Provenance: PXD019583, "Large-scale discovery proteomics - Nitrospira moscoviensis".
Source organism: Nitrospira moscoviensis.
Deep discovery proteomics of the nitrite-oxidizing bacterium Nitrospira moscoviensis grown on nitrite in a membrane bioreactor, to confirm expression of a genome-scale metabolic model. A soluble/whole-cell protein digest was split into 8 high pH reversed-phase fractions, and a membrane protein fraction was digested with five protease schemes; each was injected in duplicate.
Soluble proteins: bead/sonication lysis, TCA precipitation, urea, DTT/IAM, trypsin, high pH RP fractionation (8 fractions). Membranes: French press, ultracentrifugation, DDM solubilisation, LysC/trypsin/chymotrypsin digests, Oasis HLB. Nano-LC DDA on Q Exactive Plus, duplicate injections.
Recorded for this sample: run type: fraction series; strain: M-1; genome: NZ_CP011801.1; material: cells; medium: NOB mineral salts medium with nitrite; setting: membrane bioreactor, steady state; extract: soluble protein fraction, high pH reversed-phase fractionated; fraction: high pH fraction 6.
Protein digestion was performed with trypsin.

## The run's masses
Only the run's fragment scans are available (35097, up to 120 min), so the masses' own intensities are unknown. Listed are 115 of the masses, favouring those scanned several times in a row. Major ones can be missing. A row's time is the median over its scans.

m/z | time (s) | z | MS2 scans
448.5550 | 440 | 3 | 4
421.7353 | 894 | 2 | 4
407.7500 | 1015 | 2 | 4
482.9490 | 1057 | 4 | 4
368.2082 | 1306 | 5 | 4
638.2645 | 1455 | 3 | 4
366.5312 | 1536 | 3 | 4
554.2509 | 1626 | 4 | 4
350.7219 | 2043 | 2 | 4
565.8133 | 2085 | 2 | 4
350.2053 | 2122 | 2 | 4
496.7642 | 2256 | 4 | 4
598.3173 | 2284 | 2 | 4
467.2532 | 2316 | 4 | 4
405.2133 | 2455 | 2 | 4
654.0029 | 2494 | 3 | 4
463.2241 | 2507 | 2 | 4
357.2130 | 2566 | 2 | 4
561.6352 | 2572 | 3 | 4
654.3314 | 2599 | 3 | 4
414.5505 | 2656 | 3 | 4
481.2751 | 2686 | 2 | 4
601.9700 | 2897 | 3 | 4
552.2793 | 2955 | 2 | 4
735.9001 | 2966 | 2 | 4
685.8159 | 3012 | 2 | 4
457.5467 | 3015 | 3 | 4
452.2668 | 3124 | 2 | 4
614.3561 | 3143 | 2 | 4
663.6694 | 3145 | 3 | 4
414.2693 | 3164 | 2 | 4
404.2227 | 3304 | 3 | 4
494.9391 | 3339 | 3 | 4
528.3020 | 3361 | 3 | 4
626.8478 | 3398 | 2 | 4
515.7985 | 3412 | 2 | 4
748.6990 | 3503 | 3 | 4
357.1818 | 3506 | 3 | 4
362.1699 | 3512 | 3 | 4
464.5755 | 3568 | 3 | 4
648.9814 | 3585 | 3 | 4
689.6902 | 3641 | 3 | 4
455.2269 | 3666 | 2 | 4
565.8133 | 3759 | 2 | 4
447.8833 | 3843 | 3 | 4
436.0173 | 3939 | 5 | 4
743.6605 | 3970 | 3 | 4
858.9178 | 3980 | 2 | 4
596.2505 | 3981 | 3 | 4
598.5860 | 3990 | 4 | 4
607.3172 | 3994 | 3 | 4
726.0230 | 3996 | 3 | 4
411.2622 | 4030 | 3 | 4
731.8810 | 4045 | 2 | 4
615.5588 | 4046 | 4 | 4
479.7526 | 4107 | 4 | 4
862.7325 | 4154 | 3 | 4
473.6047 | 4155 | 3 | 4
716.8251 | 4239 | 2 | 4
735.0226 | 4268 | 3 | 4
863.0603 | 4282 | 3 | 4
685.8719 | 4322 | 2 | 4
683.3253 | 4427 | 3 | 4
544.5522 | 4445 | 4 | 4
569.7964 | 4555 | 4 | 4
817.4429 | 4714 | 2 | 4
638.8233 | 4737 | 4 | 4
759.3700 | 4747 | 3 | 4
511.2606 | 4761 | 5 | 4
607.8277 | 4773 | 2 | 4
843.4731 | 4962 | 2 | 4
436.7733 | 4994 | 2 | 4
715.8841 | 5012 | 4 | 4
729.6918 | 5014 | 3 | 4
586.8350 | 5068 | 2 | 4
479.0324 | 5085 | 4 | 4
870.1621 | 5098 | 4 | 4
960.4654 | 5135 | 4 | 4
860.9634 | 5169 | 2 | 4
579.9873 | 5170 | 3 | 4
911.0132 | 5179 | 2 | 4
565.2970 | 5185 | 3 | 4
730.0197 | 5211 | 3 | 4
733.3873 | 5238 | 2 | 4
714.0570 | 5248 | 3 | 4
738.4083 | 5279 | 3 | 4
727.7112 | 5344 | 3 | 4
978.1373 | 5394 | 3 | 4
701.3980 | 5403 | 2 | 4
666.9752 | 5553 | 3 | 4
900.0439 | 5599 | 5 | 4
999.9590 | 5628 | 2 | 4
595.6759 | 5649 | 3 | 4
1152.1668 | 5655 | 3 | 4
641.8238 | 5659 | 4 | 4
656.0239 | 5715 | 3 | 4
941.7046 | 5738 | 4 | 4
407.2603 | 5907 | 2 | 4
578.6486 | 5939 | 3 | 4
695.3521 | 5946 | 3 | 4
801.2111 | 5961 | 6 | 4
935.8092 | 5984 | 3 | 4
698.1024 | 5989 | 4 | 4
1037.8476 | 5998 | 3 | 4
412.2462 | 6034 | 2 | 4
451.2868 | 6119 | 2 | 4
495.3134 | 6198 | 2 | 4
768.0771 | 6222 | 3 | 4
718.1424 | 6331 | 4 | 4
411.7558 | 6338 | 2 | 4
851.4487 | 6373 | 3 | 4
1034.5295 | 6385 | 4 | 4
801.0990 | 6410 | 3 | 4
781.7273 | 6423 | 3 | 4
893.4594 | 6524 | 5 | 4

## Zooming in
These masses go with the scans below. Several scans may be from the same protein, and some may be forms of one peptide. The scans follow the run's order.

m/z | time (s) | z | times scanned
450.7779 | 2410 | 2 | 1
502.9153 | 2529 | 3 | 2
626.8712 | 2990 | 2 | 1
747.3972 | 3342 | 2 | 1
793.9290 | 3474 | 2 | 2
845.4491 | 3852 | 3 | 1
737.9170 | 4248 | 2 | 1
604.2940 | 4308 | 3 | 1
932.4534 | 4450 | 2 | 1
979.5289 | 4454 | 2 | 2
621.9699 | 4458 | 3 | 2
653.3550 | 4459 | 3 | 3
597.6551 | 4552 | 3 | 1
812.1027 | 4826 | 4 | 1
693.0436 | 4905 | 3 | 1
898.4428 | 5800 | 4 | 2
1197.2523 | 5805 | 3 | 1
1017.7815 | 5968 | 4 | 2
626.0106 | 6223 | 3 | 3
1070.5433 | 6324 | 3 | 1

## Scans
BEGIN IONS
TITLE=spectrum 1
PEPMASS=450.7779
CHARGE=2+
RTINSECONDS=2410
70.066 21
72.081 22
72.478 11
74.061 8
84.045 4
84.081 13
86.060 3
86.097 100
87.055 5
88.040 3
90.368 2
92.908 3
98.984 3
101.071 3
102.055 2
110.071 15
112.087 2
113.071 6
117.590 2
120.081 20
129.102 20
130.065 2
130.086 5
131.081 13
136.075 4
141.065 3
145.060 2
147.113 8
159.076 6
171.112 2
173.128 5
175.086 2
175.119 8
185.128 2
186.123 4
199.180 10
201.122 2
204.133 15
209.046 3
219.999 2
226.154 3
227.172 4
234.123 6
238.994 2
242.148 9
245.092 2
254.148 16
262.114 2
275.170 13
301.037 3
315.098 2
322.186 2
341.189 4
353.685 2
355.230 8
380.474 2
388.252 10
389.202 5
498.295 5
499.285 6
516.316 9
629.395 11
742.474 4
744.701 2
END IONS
Plausible peptides:
#1 GTLLQIAGK | 99%
Peaks accounted for:
86.097,L/I immonium
129.102,y1-H2O
254.148,b3-H2O
204.133,y2
275.170,y3
84.081,K-NH3 immonium
131.081,a2
629.395,y6
388.252,y4
199.180,internal LL-CO
242.148,internal LQ
516.316,y5
355.230,internal LLQ
74.061,T immonium
147.113,y1
499.285,y5-NH3
159.076,b2
130.086,y1-NH3
186.123,y2-H2O
84.045,Q-NH3 immonium
742.474,y7
227.172,internal LL
101.071,Q immonium
141.065,b2-H2O
185.128,internal IA

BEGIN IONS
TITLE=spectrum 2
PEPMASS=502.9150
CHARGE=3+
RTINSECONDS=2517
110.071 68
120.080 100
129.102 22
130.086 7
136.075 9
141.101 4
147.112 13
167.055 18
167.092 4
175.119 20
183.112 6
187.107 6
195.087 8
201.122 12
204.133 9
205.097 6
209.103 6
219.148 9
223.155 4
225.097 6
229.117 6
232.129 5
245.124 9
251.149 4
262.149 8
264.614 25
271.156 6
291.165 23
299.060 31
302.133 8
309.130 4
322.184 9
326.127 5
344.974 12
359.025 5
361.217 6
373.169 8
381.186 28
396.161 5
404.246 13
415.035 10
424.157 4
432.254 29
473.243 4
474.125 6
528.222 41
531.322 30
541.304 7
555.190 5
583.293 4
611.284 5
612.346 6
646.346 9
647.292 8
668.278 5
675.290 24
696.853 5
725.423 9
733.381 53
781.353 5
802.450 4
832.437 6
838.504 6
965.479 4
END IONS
Plausible peptides:
#1 HSGVM[+15.9949]FVSDVAVSR | 99%
Peaks accounted for:
120.080,F immonium
110.071,H immonium
733.381,y7
528.222,b5
531.322,y5
432.254,y4
381.186,b4
264.614,b5^2+
675.290,b6
175.119,y1
646.346,y6
245.124,y2-NH3
373.169,internal SDVA
647.292,a6
302.133,internal VSD
262.149,y2
361.217,y3
187.107,internal VS
225.097,b2
Looks chimeric with: LDNGHMILAHISGK, charge 3, m/z 502.60; its peaks: y1 147.112, y2 204.133, b2 229.117, y3 291.165, y4 404.246, y5 541.304, y6 612.346, b6 668.278, y7 725.423, y8 838.504, b9 965.479

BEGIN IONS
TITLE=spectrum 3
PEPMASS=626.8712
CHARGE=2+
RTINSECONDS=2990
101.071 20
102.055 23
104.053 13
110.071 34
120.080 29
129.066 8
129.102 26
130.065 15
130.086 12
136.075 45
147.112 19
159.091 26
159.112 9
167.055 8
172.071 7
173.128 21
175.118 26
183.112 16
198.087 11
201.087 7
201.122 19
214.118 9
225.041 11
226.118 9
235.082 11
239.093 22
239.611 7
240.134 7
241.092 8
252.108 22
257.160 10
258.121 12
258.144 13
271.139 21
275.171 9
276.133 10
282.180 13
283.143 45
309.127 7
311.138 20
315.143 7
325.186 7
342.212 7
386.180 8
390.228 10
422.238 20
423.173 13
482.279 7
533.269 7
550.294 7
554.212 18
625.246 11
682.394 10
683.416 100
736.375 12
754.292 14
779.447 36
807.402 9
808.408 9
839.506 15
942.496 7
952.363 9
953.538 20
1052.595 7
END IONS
Plausible peptides:
#1 VTVNGVPALVQR | 90%
Peaks accounted for:
683.416,y6
175.118,y1
173.128,a2
271.139,internal VNG
101.071,Q immonium
201.122,b2
183.112,b2-H2O
839.506,y8
282.180,b3-H2O
342.212,y6^2+
325.186,internal GVPA
Looks chimeric with: NHGNMAEAGSVAWQFQK, charge 3, m/z 625.62; its peaks: y1 147.112, b2 252.108, y2 275.171, b3 309.127, y3 422.238, b4 423.173, y4 550.294, b5 554.212, b6 625.246, y5 736.375, b7 754.292

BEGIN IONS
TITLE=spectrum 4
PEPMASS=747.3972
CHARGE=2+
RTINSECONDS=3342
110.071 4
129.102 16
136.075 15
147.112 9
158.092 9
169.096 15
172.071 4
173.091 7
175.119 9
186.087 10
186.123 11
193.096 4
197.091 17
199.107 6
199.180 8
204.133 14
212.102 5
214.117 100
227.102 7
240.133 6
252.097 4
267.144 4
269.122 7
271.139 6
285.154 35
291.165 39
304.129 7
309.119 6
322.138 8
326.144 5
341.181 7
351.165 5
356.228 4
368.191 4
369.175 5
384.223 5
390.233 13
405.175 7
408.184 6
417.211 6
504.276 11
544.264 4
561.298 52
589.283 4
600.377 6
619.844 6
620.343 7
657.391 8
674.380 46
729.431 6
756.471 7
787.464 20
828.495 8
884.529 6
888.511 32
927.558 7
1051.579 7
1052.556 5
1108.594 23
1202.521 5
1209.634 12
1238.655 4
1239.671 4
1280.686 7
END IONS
Plausible peptides:
#1 VNATGYTILGNVSGK | 99%
Peaks accounted for:
214.117,b2
561.298,y6
674.380,y7
291.165,y3
285.154,b3
888.511,y9
1108.594,y11
787.464,y8
197.091,b2-NH3
129.102,y1-H2O
136.075,Y immonium
204.133,y2
390.233,y4
1209.634,y12
186.123,a2
504.276,y5
186.087,internal NA
147.112,y1
158.092,internal NA-CO
322.138,internal TGY
173.091,internal AT
1051.579,y10
304.129,internal TGY-H2O
1280.686,y13
271.139,internal GNV
369.175,b4-NH3
384.223,internal LGNV
368.191,b4-H2O
267.144,b3-H2O
172.071,internal GN

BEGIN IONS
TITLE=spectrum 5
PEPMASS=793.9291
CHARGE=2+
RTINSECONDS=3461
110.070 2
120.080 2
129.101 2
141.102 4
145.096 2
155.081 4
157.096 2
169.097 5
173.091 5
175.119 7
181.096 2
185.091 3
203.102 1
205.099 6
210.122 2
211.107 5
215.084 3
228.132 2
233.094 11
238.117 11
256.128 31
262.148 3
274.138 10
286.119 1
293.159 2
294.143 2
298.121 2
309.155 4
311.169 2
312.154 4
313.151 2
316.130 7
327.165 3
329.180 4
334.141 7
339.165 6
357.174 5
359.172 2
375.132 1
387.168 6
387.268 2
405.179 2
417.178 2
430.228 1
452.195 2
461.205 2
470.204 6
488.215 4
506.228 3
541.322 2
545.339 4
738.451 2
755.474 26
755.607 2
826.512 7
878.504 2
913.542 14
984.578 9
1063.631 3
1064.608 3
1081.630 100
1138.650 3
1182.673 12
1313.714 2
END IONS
Plausible peptides:
#1 ATTMTPASAPIGTLVR | 99%
Peaks accounted for:
1081.630,y11
256.128,b3-H2O
755.474,y7
913.542,y9
1182.673,y12
233.094,internal TM
274.138,b3
984.578,y10
316.130,internal TTM-H2O
826.512,y8
334.141,internal TTM
175.119,y1
205.099,internal TM-CO
387.168,b4-H2O
357.174,internal TPAS
173.091,b2
169.097,internal PA
155.081,b2-H2O
488.215,b5-H2O
545.339,y5
141.102,internal PA-CO
1063.631,y11-H2O
215.084,internal TM-H2O
1064.608,y11-NH3
185.091,internal TT-H2O
506.228,b5
327.165,internal PASA
541.322,y11^2+
738.451,y7-NH3
1313.714,y13
145.096,a2
387.268,y3
405.179,b4
203.102,internal TT

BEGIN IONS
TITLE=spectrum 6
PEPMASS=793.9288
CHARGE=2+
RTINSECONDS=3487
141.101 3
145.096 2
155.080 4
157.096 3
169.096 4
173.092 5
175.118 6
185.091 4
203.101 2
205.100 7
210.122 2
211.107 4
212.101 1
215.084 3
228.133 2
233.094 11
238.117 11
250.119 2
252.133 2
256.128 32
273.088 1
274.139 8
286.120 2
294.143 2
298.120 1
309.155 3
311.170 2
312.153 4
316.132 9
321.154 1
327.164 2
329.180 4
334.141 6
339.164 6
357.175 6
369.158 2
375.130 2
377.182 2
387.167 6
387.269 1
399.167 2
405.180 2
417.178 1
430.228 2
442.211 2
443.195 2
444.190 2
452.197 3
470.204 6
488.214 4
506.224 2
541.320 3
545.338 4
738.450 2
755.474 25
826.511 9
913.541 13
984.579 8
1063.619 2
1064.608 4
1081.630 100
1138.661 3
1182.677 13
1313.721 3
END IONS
The same precursor as scan 5 and at about the same time. The peaks in common include that scan's y7, y8, y9, y10, y11, y11^2+, y12 and y13.
Plausible peptides:
#1 ATTMTPASAPIGTLVR | 99%
Peaks accounted for:
1081.630,y11
256.128,b3-H2O
755.474,y7
913.541,y9
1182.677,y12
233.094,internal TM
826.511,y8
316.132,internal TTM-H2O
274.139,b3
984.579,y10
205.100,internal TM-CO
334.141,internal TTM
175.118,y1
357.175,internal TPAS
387.167,b4-H2O
173.092,b2
169.096,internal PA
155.080,b2-H2O
545.338,y5
185.091,internal TT-H2O
1064.608,y11-NH3
488.214,b5-H2O
541.320,y11^2+
141.101,internal PA-CO
1313.721,y13
215.084,internal TM-H2O
145.096,a2
506.224,b5
1063.619,y11-H2O
738.450,y7-NH3
327.164,internal PASA
405.180,b4
377.182,a4
203.101,internal TT
387.269,y3

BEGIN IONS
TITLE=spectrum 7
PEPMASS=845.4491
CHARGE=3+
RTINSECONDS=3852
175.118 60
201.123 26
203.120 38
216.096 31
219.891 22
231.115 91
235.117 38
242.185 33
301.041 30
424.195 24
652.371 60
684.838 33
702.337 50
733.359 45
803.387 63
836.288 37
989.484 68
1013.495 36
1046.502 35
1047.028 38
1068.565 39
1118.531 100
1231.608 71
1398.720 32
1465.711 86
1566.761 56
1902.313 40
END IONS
Plausible peptides:
#1 KLSAGAIDIVTPHIESVTPTEAER | 90%
Peaks accounted for:
1118.531,y10
1465.711,y13
1231.608,y11
989.484,y9
803.387,y7
175.118,y1
652.371,b13^2+
1566.761,y14
702.337,y6
733.359,y13^2+
235.117,internal PH
242.185,b2
684.838,y12^2+
216.096,internal SAG
201.123,internal LS

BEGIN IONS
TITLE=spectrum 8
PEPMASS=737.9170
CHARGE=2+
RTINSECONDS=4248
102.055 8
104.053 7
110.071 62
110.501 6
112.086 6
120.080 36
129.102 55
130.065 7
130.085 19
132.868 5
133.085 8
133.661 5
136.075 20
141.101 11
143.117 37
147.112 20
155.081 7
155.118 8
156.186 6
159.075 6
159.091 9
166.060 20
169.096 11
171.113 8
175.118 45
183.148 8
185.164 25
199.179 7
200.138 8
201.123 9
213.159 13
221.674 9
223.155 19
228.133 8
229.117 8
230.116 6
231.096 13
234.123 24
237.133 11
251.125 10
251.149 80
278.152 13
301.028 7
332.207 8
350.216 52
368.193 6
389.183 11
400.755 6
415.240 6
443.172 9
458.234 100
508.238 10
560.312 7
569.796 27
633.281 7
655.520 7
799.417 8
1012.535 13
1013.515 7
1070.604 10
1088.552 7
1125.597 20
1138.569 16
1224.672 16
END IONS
Plausible peptides:
#1 LHVLNVLLDPADR | 99%
Peaks accounted for:
458.234,y4
251.149,b2
110.071,H immonium
350.216,b3
175.118,y1
223.155,a2
1224.672,y11
1012.535,y9
332.207,b3-H2O
799.417,y7
560.312,b5-NH3
112.086,R-NH3 immonium

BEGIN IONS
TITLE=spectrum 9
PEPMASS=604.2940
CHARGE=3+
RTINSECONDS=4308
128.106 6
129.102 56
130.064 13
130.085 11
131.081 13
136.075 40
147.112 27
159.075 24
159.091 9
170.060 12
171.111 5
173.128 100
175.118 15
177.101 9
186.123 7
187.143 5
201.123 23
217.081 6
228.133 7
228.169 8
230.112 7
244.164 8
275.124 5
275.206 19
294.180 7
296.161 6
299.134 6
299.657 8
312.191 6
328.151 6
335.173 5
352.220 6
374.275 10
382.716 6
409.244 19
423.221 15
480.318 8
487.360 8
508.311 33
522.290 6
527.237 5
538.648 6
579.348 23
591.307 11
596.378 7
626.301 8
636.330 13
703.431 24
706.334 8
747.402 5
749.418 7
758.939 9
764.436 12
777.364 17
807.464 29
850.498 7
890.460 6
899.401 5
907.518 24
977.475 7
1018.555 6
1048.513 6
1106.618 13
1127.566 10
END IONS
Plausible peptides:
#1 GFGHQVASDYLNVFEK | 99%
Peaks accounted for:
129.102,y1-H2O
136.075,Y immonium
147.112,y1
423.221,y3
636.330,y5
130.085,y1-NH3
177.101,a2
626.301,b6
749.418,y6
522.290,y4
527.237,b5
899.401,b9
Looks chimeric with: SAASLADMVWR, charge 2, m/z 603.80; its peaks: b2 159.075, y1 175.118, b3 230.112, y4 591.307, y5 706.334, y6 777.364, y9 1048.513

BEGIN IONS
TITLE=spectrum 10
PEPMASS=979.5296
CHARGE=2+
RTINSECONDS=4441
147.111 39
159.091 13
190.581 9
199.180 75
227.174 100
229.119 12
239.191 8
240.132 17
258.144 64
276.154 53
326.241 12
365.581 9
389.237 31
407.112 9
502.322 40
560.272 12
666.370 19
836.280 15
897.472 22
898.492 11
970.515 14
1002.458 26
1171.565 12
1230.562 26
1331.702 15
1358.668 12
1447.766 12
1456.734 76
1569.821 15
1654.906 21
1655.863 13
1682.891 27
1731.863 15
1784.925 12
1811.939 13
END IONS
Plausible peptides:
#1 IIVEGDNRPFVTDLLEK | 99%
Peaks accounted for:
227.174,b2
1456.734,b13
199.180,a2
258.144,y2-H2O
276.154,y2
502.322,y4
147.111,y1
389.237,y3
1682.891,b15
897.472,b8
1654.906,a15
666.370,y11^2+
1569.821,b14
1731.863,y15
970.515,precursor-H2O^2+
1811.939,b16
229.119,internal VE
560.272,internal PFVTD
326.241,b3

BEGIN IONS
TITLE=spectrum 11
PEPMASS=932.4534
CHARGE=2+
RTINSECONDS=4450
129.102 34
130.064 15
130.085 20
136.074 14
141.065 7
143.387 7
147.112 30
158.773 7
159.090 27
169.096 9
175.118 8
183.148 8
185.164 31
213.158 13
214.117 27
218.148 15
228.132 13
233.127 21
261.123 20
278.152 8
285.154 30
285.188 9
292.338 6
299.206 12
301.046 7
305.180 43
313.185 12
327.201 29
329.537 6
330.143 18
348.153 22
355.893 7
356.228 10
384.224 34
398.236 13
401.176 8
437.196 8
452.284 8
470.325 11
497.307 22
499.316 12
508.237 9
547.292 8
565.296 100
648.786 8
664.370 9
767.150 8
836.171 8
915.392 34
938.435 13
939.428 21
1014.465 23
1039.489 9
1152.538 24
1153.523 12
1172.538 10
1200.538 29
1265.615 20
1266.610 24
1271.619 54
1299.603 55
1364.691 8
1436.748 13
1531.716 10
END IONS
Plausible peptides:
#1 WNDDRIDVWVPYSAK | 99%
Peaks accounted for:
565.296,y5
1299.603,b10
1271.619,a10
305.180,y3
915.392,b7
129.102,y1-H2O
147.112,y1
1200.538,b9
159.090,W immonium
1014.465,b8
348.153,internal PYS
130.085,y1-NH3
330.143,internal PYS-H2O
218.148,y2
136.074,Y immonium
1172.538,a9
664.370,y6
547.292,y5-H2O

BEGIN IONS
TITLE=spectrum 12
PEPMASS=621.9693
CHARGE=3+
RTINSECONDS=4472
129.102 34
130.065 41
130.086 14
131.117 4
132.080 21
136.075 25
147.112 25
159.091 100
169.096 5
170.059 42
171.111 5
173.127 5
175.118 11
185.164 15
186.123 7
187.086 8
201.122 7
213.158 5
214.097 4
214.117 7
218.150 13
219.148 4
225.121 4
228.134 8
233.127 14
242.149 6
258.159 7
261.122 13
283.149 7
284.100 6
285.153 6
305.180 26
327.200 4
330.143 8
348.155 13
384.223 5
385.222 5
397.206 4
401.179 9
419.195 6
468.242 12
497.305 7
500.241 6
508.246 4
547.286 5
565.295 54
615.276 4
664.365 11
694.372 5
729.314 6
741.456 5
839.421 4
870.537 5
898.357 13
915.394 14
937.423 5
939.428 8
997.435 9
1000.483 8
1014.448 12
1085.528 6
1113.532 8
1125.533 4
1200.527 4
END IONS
Same neutral mass as scan 11, in a different charge state and at about the same time. Recurring here: scan 11's b7, b8, b9, y1, y2, y3, y5 and y6.
Plausible peptides:
#1 WNDDRIDVWVPYSAK | 99%
Peaks accounted for:
159.091,W immonium
565.295,y5
129.102,y1-H2O
305.180,y3
147.112,y1
136.075,Y immonium
130.086,y1-NH3
915.394,b7
233.127,internal PY-CO
261.122,internal PY
218.150,y2
898.357,b7-NH3
348.155,internal PYS
1014.448,b8
468.242,y4
664.365,y6
401.179,internal DVW
997.435,b8-NH3
330.143,internal PYS-H2O
283.149,y5^2+
201.122,y2-NH3
284.100,b2-NH3
500.241,internal DDRI
385.222,internal VWV
547.286,y5-H2O
1200.527,b9
839.421,y14^2+

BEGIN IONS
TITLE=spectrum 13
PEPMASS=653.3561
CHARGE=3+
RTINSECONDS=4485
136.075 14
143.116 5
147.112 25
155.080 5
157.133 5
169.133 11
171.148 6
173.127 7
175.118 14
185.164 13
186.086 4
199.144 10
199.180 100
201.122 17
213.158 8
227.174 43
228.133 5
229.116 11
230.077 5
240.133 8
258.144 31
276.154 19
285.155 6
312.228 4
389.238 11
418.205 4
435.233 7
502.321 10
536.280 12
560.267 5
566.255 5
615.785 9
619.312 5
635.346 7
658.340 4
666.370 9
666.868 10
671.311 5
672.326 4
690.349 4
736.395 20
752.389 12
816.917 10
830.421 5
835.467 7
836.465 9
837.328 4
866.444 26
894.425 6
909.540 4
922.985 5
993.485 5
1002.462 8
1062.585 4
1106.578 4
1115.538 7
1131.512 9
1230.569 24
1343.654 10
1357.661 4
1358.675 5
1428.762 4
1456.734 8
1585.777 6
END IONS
Same neutral mass as scan 10, at another charge. Shared peaks include that scan's b2, b13, y1, y2, y3, y4 and y11^2+.
Plausible peptides:
#1 IIVEGDNRPFVTDLLEK | 99%
Peaks accounted for:
199.180,a2
227.174,b2
258.144,y2-H2O
866.444,y15^2+
147.112,y1
276.154,y2
201.122,internal VT
185.164,internal IV-CO
752.389,y13^2+
229.116,internal VE
389.238,y3
666.868,y11^2+ isotope
502.321,y4
816.917,y14^2+
666.370,y11^2+
213.158,internal IV
1456.734,b13
173.127,internal VT-CO
922.985,y16^2+
560.267,internal PFVTD
230.077,internal DN

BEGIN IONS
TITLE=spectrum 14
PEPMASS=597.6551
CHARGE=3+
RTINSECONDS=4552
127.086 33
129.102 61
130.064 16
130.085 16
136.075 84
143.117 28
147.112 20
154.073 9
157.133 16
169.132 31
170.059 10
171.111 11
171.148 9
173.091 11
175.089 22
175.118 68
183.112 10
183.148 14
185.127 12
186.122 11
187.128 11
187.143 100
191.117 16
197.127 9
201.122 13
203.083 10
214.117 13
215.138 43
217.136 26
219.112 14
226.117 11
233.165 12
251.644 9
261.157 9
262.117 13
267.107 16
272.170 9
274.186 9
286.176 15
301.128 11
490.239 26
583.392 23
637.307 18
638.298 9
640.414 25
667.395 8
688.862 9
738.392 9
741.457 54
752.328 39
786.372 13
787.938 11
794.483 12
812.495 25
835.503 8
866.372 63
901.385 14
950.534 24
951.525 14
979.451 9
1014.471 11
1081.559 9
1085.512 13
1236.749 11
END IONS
Plausible peptides:
#1 RGEFFDNLATGPLVVR | 99%
Peaks accounted for:
175.118,y1
866.372,b7
741.457,y7
752.328,b6
490.239,b4
812.495,y8
640.414,y6
583.392,y5
637.307,b5
286.176,internal LAT
794.483,y8-H2O
187.128,y3^2+
274.186,y2
979.451,b8

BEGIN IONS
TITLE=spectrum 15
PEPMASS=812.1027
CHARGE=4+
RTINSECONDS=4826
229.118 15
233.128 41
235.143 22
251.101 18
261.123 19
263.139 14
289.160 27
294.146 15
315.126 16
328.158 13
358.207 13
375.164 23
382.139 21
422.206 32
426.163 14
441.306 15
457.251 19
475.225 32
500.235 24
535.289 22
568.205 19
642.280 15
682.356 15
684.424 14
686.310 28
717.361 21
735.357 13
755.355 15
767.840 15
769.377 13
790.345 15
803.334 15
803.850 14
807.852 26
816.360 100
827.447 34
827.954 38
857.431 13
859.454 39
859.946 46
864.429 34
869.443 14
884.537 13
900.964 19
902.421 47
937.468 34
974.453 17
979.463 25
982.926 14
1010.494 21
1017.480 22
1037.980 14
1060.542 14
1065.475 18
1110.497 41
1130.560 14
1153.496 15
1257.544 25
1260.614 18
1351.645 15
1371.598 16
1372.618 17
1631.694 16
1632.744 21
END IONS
Plausible peptides:
#1 INGEHFGFYSESGSTPYNFMDFNKGENR selected as M+1 | 85%
Peaks accounted for:
816.360,y13^2+
902.421,b8
1110.497,y9
864.429,y7
475.225,y4
686.310,y11^2+
289.160,y2
807.852,y13-NH3^2+
1257.544,y10
979.463,y8
375.164,internal PYN
717.361,y6
1065.475,b9
1371.598,y11
767.840,y12^2+
755.355,b7

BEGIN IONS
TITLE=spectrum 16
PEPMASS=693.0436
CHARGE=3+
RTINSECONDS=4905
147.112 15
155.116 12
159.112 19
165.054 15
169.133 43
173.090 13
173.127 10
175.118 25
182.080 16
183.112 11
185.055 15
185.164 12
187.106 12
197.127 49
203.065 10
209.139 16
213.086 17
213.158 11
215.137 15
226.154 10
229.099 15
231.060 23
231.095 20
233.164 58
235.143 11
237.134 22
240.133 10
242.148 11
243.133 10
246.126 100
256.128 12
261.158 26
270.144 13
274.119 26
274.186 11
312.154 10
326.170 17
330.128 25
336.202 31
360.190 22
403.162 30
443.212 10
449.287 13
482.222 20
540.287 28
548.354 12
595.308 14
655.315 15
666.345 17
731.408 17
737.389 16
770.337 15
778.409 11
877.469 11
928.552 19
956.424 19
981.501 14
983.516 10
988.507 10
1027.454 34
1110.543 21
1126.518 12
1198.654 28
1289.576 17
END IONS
Plausible peptides:
#1 DDVIVVHVPLGAESGPMVLK selected as M+2 | 90%
Peaks accounted for:
1198.654,y12
330.128,b3
231.060,b2
731.408,y7
147.112,y1
778.409,b7
877.469,b8
443.212,b4
203.065,a2
988.507,y10

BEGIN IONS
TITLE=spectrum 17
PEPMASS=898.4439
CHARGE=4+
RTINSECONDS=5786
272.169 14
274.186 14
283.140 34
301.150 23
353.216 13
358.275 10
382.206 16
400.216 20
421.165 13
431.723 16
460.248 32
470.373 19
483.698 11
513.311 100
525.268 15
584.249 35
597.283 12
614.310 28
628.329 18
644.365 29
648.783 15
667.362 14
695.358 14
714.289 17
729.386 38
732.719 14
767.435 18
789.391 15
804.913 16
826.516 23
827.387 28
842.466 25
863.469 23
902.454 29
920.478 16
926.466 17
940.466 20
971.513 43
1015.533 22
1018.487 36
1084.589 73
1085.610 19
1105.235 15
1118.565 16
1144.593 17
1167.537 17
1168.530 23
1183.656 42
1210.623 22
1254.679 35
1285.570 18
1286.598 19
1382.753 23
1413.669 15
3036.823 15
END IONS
Plausible peptides:
#1 DMVHTPLTAGGRPLC[+57.0215]LEDAPSDPAALEEALGEVR selected as M+3 | 60%
Peaks accounted for:
584.249,b5
1254.679,y12
460.248,y4
902.454,y8
644.365,y6
1015.533,y9
1167.537,b22^2+
274.186,y2

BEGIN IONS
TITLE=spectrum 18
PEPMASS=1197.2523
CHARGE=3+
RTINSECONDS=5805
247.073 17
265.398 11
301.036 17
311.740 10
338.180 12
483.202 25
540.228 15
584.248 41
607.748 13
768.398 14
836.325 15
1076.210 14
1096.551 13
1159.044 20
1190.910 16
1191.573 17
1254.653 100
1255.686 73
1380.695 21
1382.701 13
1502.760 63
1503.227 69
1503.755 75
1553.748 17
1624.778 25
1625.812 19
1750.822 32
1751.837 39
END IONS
Plausible peptides:
#1 DMVHTPLTAGGRPLC[+57.0215]LEDAPSDPAALEEALGEVR selected as M+2 | 60%
Peaks accounted for:
1254.653,y12
1502.760,y29^2+
584.248,b5
483.202,b4
1159.044,b22-NH3^2+
247.073,b2
1190.910,precursor-NH3^3+
768.398,y15-H2O^2+
338.180,internal VHT

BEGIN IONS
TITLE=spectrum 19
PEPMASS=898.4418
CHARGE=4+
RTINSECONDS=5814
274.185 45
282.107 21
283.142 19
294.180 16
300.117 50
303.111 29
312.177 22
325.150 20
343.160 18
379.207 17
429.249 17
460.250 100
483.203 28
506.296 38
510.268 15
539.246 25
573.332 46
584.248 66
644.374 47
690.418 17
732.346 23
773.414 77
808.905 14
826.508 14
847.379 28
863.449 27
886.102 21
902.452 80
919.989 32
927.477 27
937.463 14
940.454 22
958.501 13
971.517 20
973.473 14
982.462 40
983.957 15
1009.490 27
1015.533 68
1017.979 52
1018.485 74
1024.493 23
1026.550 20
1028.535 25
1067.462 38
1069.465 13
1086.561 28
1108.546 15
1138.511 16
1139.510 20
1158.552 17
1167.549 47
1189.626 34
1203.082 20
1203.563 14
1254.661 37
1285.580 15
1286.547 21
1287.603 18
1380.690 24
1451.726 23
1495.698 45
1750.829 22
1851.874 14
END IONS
Plausible peptides:
#1 DMVHTPLTAGGRPLC[+57.0215]LEDAPSDPAALEEALGEVR selected as M+3 | 90%
Peaks accounted for:
460.250,y4
902.452,y8
773.414,y7
1018.485,b19^2+ isotope
1015.533,y9
584.248,b5
1017.979,b19^2+
300.117,internal PSD
644.374,y6
1167.549,b22^2+
573.332,y5
274.185,y2
982.462,b18^2+
1254.661,y12
483.203,b4
1086.561,y10
1009.490,b19-NH3^2+
539.246,internal PSDPAA
282.107,internal PSD-H2O
1158.552,b22-H2O^2+
1851.874,y18-NH3
973.473,b18-H2O^2+

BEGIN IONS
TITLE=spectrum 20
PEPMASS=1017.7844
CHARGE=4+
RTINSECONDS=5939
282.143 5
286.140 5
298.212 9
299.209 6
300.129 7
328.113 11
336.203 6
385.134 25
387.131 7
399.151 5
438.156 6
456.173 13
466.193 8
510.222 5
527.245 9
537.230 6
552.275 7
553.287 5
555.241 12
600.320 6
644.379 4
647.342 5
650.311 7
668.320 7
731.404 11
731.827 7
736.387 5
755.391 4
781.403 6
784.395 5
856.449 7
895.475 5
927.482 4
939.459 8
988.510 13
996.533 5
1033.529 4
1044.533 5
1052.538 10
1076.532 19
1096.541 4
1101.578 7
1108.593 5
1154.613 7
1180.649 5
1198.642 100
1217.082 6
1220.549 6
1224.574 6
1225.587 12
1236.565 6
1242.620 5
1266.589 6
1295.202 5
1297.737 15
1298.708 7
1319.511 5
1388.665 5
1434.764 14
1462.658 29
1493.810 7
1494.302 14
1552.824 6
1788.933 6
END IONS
Plausible peptides:
#1 GPDDAVLLNGQPTTVAQWKDDVIVVHVPLGAESGPMVLK selected as M+2 | 55%
#2 GPDDAVLLN[+0.9840]GQPTTVAQWKDDVIVVHVPLGAESGPMVLK selected as M+1 | 25%
#3 GPDDAVLLNGQPTTVAQ[+0.9840]WKDDVIVVHVPLGAESGPMVLK selected as M+1 | 10%
The 1 Da shift has two readings: isotope or deamidation.
Peaks accounted for, assuming the first:
1198.642,y12
385.134,b4
1297.737,y13
1434.764,y14
1494.302,y28^2+ isotope
988.510,y10
456.173,b5
555.241,b6
328.113,internal PDD
731.404,y7
527.245,a6
1101.578,y11
668.320,b7
300.129,internal NGQ
650.311,b7-H2O
1493.810,y28^2+
438.156,b5-H2O
781.403,b8
537.230,b6-H2O
1788.933,b35^2+
336.203,internal VVH
996.533,b19^2+
1180.649,y12-H2O
286.140,internal DAV
399.151,internal PDDA
644.379,y6

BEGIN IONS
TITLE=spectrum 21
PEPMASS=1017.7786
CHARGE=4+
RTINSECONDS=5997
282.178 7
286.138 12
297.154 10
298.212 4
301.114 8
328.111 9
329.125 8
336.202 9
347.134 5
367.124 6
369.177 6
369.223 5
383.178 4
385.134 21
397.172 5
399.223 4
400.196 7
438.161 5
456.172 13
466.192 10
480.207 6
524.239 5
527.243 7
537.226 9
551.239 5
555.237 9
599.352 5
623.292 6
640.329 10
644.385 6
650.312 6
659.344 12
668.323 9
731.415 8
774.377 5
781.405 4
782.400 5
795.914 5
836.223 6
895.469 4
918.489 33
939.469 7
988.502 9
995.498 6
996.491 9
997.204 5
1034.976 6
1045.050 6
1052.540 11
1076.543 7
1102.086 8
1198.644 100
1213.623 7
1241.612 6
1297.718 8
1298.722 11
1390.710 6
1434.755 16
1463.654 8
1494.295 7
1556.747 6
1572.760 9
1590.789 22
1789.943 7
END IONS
Plausible peptides:
#1 GPDDAVLLN[+0.9840]GQPTTVAQWKDDVIVVHVPLGAESGPMVLK selected as M+1 | 65%
#2 GPDDAVLLNGQPTTVAQ[+0.9840]WKDDVIVVHVPLGAESGPMVLK selected as M+1 | 15%
Peaks accounted for, assuming the first:
1198.644,y12
385.134,b4
1434.755,y14
456.172,b5
286.138,internal DAV
1298.722,y13 isotope
640.329,a7
555.237,b6
328.111,internal PDD
336.202,internal VVH
988.502,y10
668.323,b7
537.226,b6-H2O
1297.718,y13
731.415,y7
301.114,internal N[+0.9840]GQ
527.243,a6
650.312,b7-H2O
644.385,y6
367.124,b4-H2O
438.161,b5-H2O
781.405,b8
399.223,internal DAVL

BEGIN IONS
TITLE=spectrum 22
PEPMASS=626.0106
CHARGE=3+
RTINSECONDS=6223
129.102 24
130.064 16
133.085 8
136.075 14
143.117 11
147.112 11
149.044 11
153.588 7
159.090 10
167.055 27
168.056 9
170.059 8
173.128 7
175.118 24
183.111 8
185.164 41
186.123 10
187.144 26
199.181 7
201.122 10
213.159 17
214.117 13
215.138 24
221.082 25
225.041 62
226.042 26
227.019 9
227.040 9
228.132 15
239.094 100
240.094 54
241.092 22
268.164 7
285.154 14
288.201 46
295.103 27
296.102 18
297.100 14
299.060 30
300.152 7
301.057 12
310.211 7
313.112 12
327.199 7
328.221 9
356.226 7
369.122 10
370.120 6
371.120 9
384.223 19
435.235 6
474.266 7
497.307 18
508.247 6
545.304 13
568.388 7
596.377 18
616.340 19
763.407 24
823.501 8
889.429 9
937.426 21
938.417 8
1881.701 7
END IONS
Plausible peptides:
#1 TLIIADVGESLFAAADLR selected as M+1 | 90%
Peaks accounted for:
288.201,y2
187.144,a2
215.138,b2
763.407,y7
175.118,y1
616.340,y6
545.304,y5
328.221,b3
474.266,y4
310.211,b3-H2O

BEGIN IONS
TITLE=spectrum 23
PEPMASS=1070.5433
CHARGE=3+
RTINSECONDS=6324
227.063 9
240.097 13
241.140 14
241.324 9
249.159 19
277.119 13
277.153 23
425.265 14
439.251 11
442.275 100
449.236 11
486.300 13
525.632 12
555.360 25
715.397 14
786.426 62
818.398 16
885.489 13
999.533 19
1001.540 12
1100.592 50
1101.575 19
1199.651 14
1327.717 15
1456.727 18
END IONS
Plausible peptides:
#1 IYATPTILEAMDEGVFEQVTNVAC[+57.0215]LPGIR selected as M+2 | 90%
Peaks accounted for:
442.275,y4
786.426,y7
1100.592,y10
555.360,y5
277.153,b2
249.159,a2
999.533,y9
1327.717,y12
1199.651,y11
715.397,y6
885.489,y8
277.119,internal FE
449.236,b4

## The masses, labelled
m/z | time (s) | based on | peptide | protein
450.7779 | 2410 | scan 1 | GTLLQIAGK | IPT/TIG domain-containing protein (A0A0K2GD69)
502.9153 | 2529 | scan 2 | HSGVM[+15.9949]FVSDVAVSR | Nitrogen regulatory protein P-II (A0A0K2GEN6)
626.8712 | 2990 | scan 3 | VTVNGVPALVQR | IPT/TIG domain-containing protein (A0A0K2GD69)
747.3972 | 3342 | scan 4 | VNATGYTILGNVSGK | Nitrogen regulatory protein P-II (A0A0K2GEN6)
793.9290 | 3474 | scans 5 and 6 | ATTMTPASAPIGTLVR | IPT/TIG domain-containing protein (A0A0K2GD69)
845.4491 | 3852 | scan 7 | KLSAGAIDIVTPHIESVTPTEAER | IPT/TIG domain-containing protein (A0A0K2GD69)
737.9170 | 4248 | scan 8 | LHVLNVLLDPADR | cfp
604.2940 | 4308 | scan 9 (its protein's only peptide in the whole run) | GFGHQVASDYLNVFEK | rtcB (rests on one peptide)
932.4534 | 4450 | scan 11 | WNDDRIDVWVPYSAK | IPT/TIG domain-containing protein (A0A0K2GD69)
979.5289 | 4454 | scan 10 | IIVEGDNRPFVTDLLEK | Nitrogen regulatory protein P-II (A0A0K2GEN6)
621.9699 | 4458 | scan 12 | WNDDRIDVWVPYSAK | IPT/TIG domain-containing protein (A0A0K2GD69)
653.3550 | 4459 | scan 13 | IIVEGDNRPFVTDLLEK | Nitrogen regulatory protein P-II (A0A0K2GEN6)
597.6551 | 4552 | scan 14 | RGEFFDNLATGPLVVR | a variant or close relative of IPT/TIG domain-containing protein (A0A0K2GD69)
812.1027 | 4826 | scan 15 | INGEHFGFYSESGSTPYNFMDFNKGENR selected as M+1 | IPT/TIG domain-containing protein (A0A0K2GD69)
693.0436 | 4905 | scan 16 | DDVIVVHVPLGAESGPMVLK selected as M+2 | IPT/TIG domain-containing protein (A0A0K2GD69)
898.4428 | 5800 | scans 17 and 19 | DMVHTPLTAGGRPLC[+57.0215]LEDAPSDPAALEEALGEVR selected as M+3 | cfp
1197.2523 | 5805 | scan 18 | DMVHTPLTAGGRPLC[+57.0215]LEDAPSDPAALEEALGEVR selected as M+2 (uncertain) | cfp, if the peptide is right
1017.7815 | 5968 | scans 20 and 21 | GPDDAVLLN[+0.9840]GQPTTVAQWKDDVIVVHVPLGAESGPMVLK selected as M+1 (uncertain) | IPT/TIG domain-containing protein (A0A0K2GD69)
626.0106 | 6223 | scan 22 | TLIIADVGESLFAAADLR selected as M+1 | cfp
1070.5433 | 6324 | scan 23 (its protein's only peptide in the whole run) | IYATPTILEAMDEGVFEQVTNVAC[+57.0215]LPGIR selected as M+2 | rtcB (rests on one peptide)

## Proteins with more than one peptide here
- Scans 1, 3, 5, 6, 7, 11, 12, 14, 15, 16, 20 and 21: 9 peptides of IPT/TIG domain-containing protein (NITMOv2_2480, A0A0K2GD69) or of its close relatives.
- Scans 2, 4, 10 and 13: 3 peptides of Nitrogen regulatory protein P-II (NITMOv2_3003, A0A0K2GEN6). These scans cover residues 6-37 and 81-94 of its 98 residues.
- Scans 8, 19 and 22: 3 peptides of Pyruvate decarboxylase (cfp, A0A0K2GF34). These scans cover residues 168-201, 377-394 and 519-531 of its 551 residues. Scans 17 and 18 may belong here too.
- Scans 9 and 23: 2 peptides of tRNA-splicing ligase RtcB (rtcB, A0A0K2GFB1). These scans cover residues 33-61 and 246-261 of its 483 residues.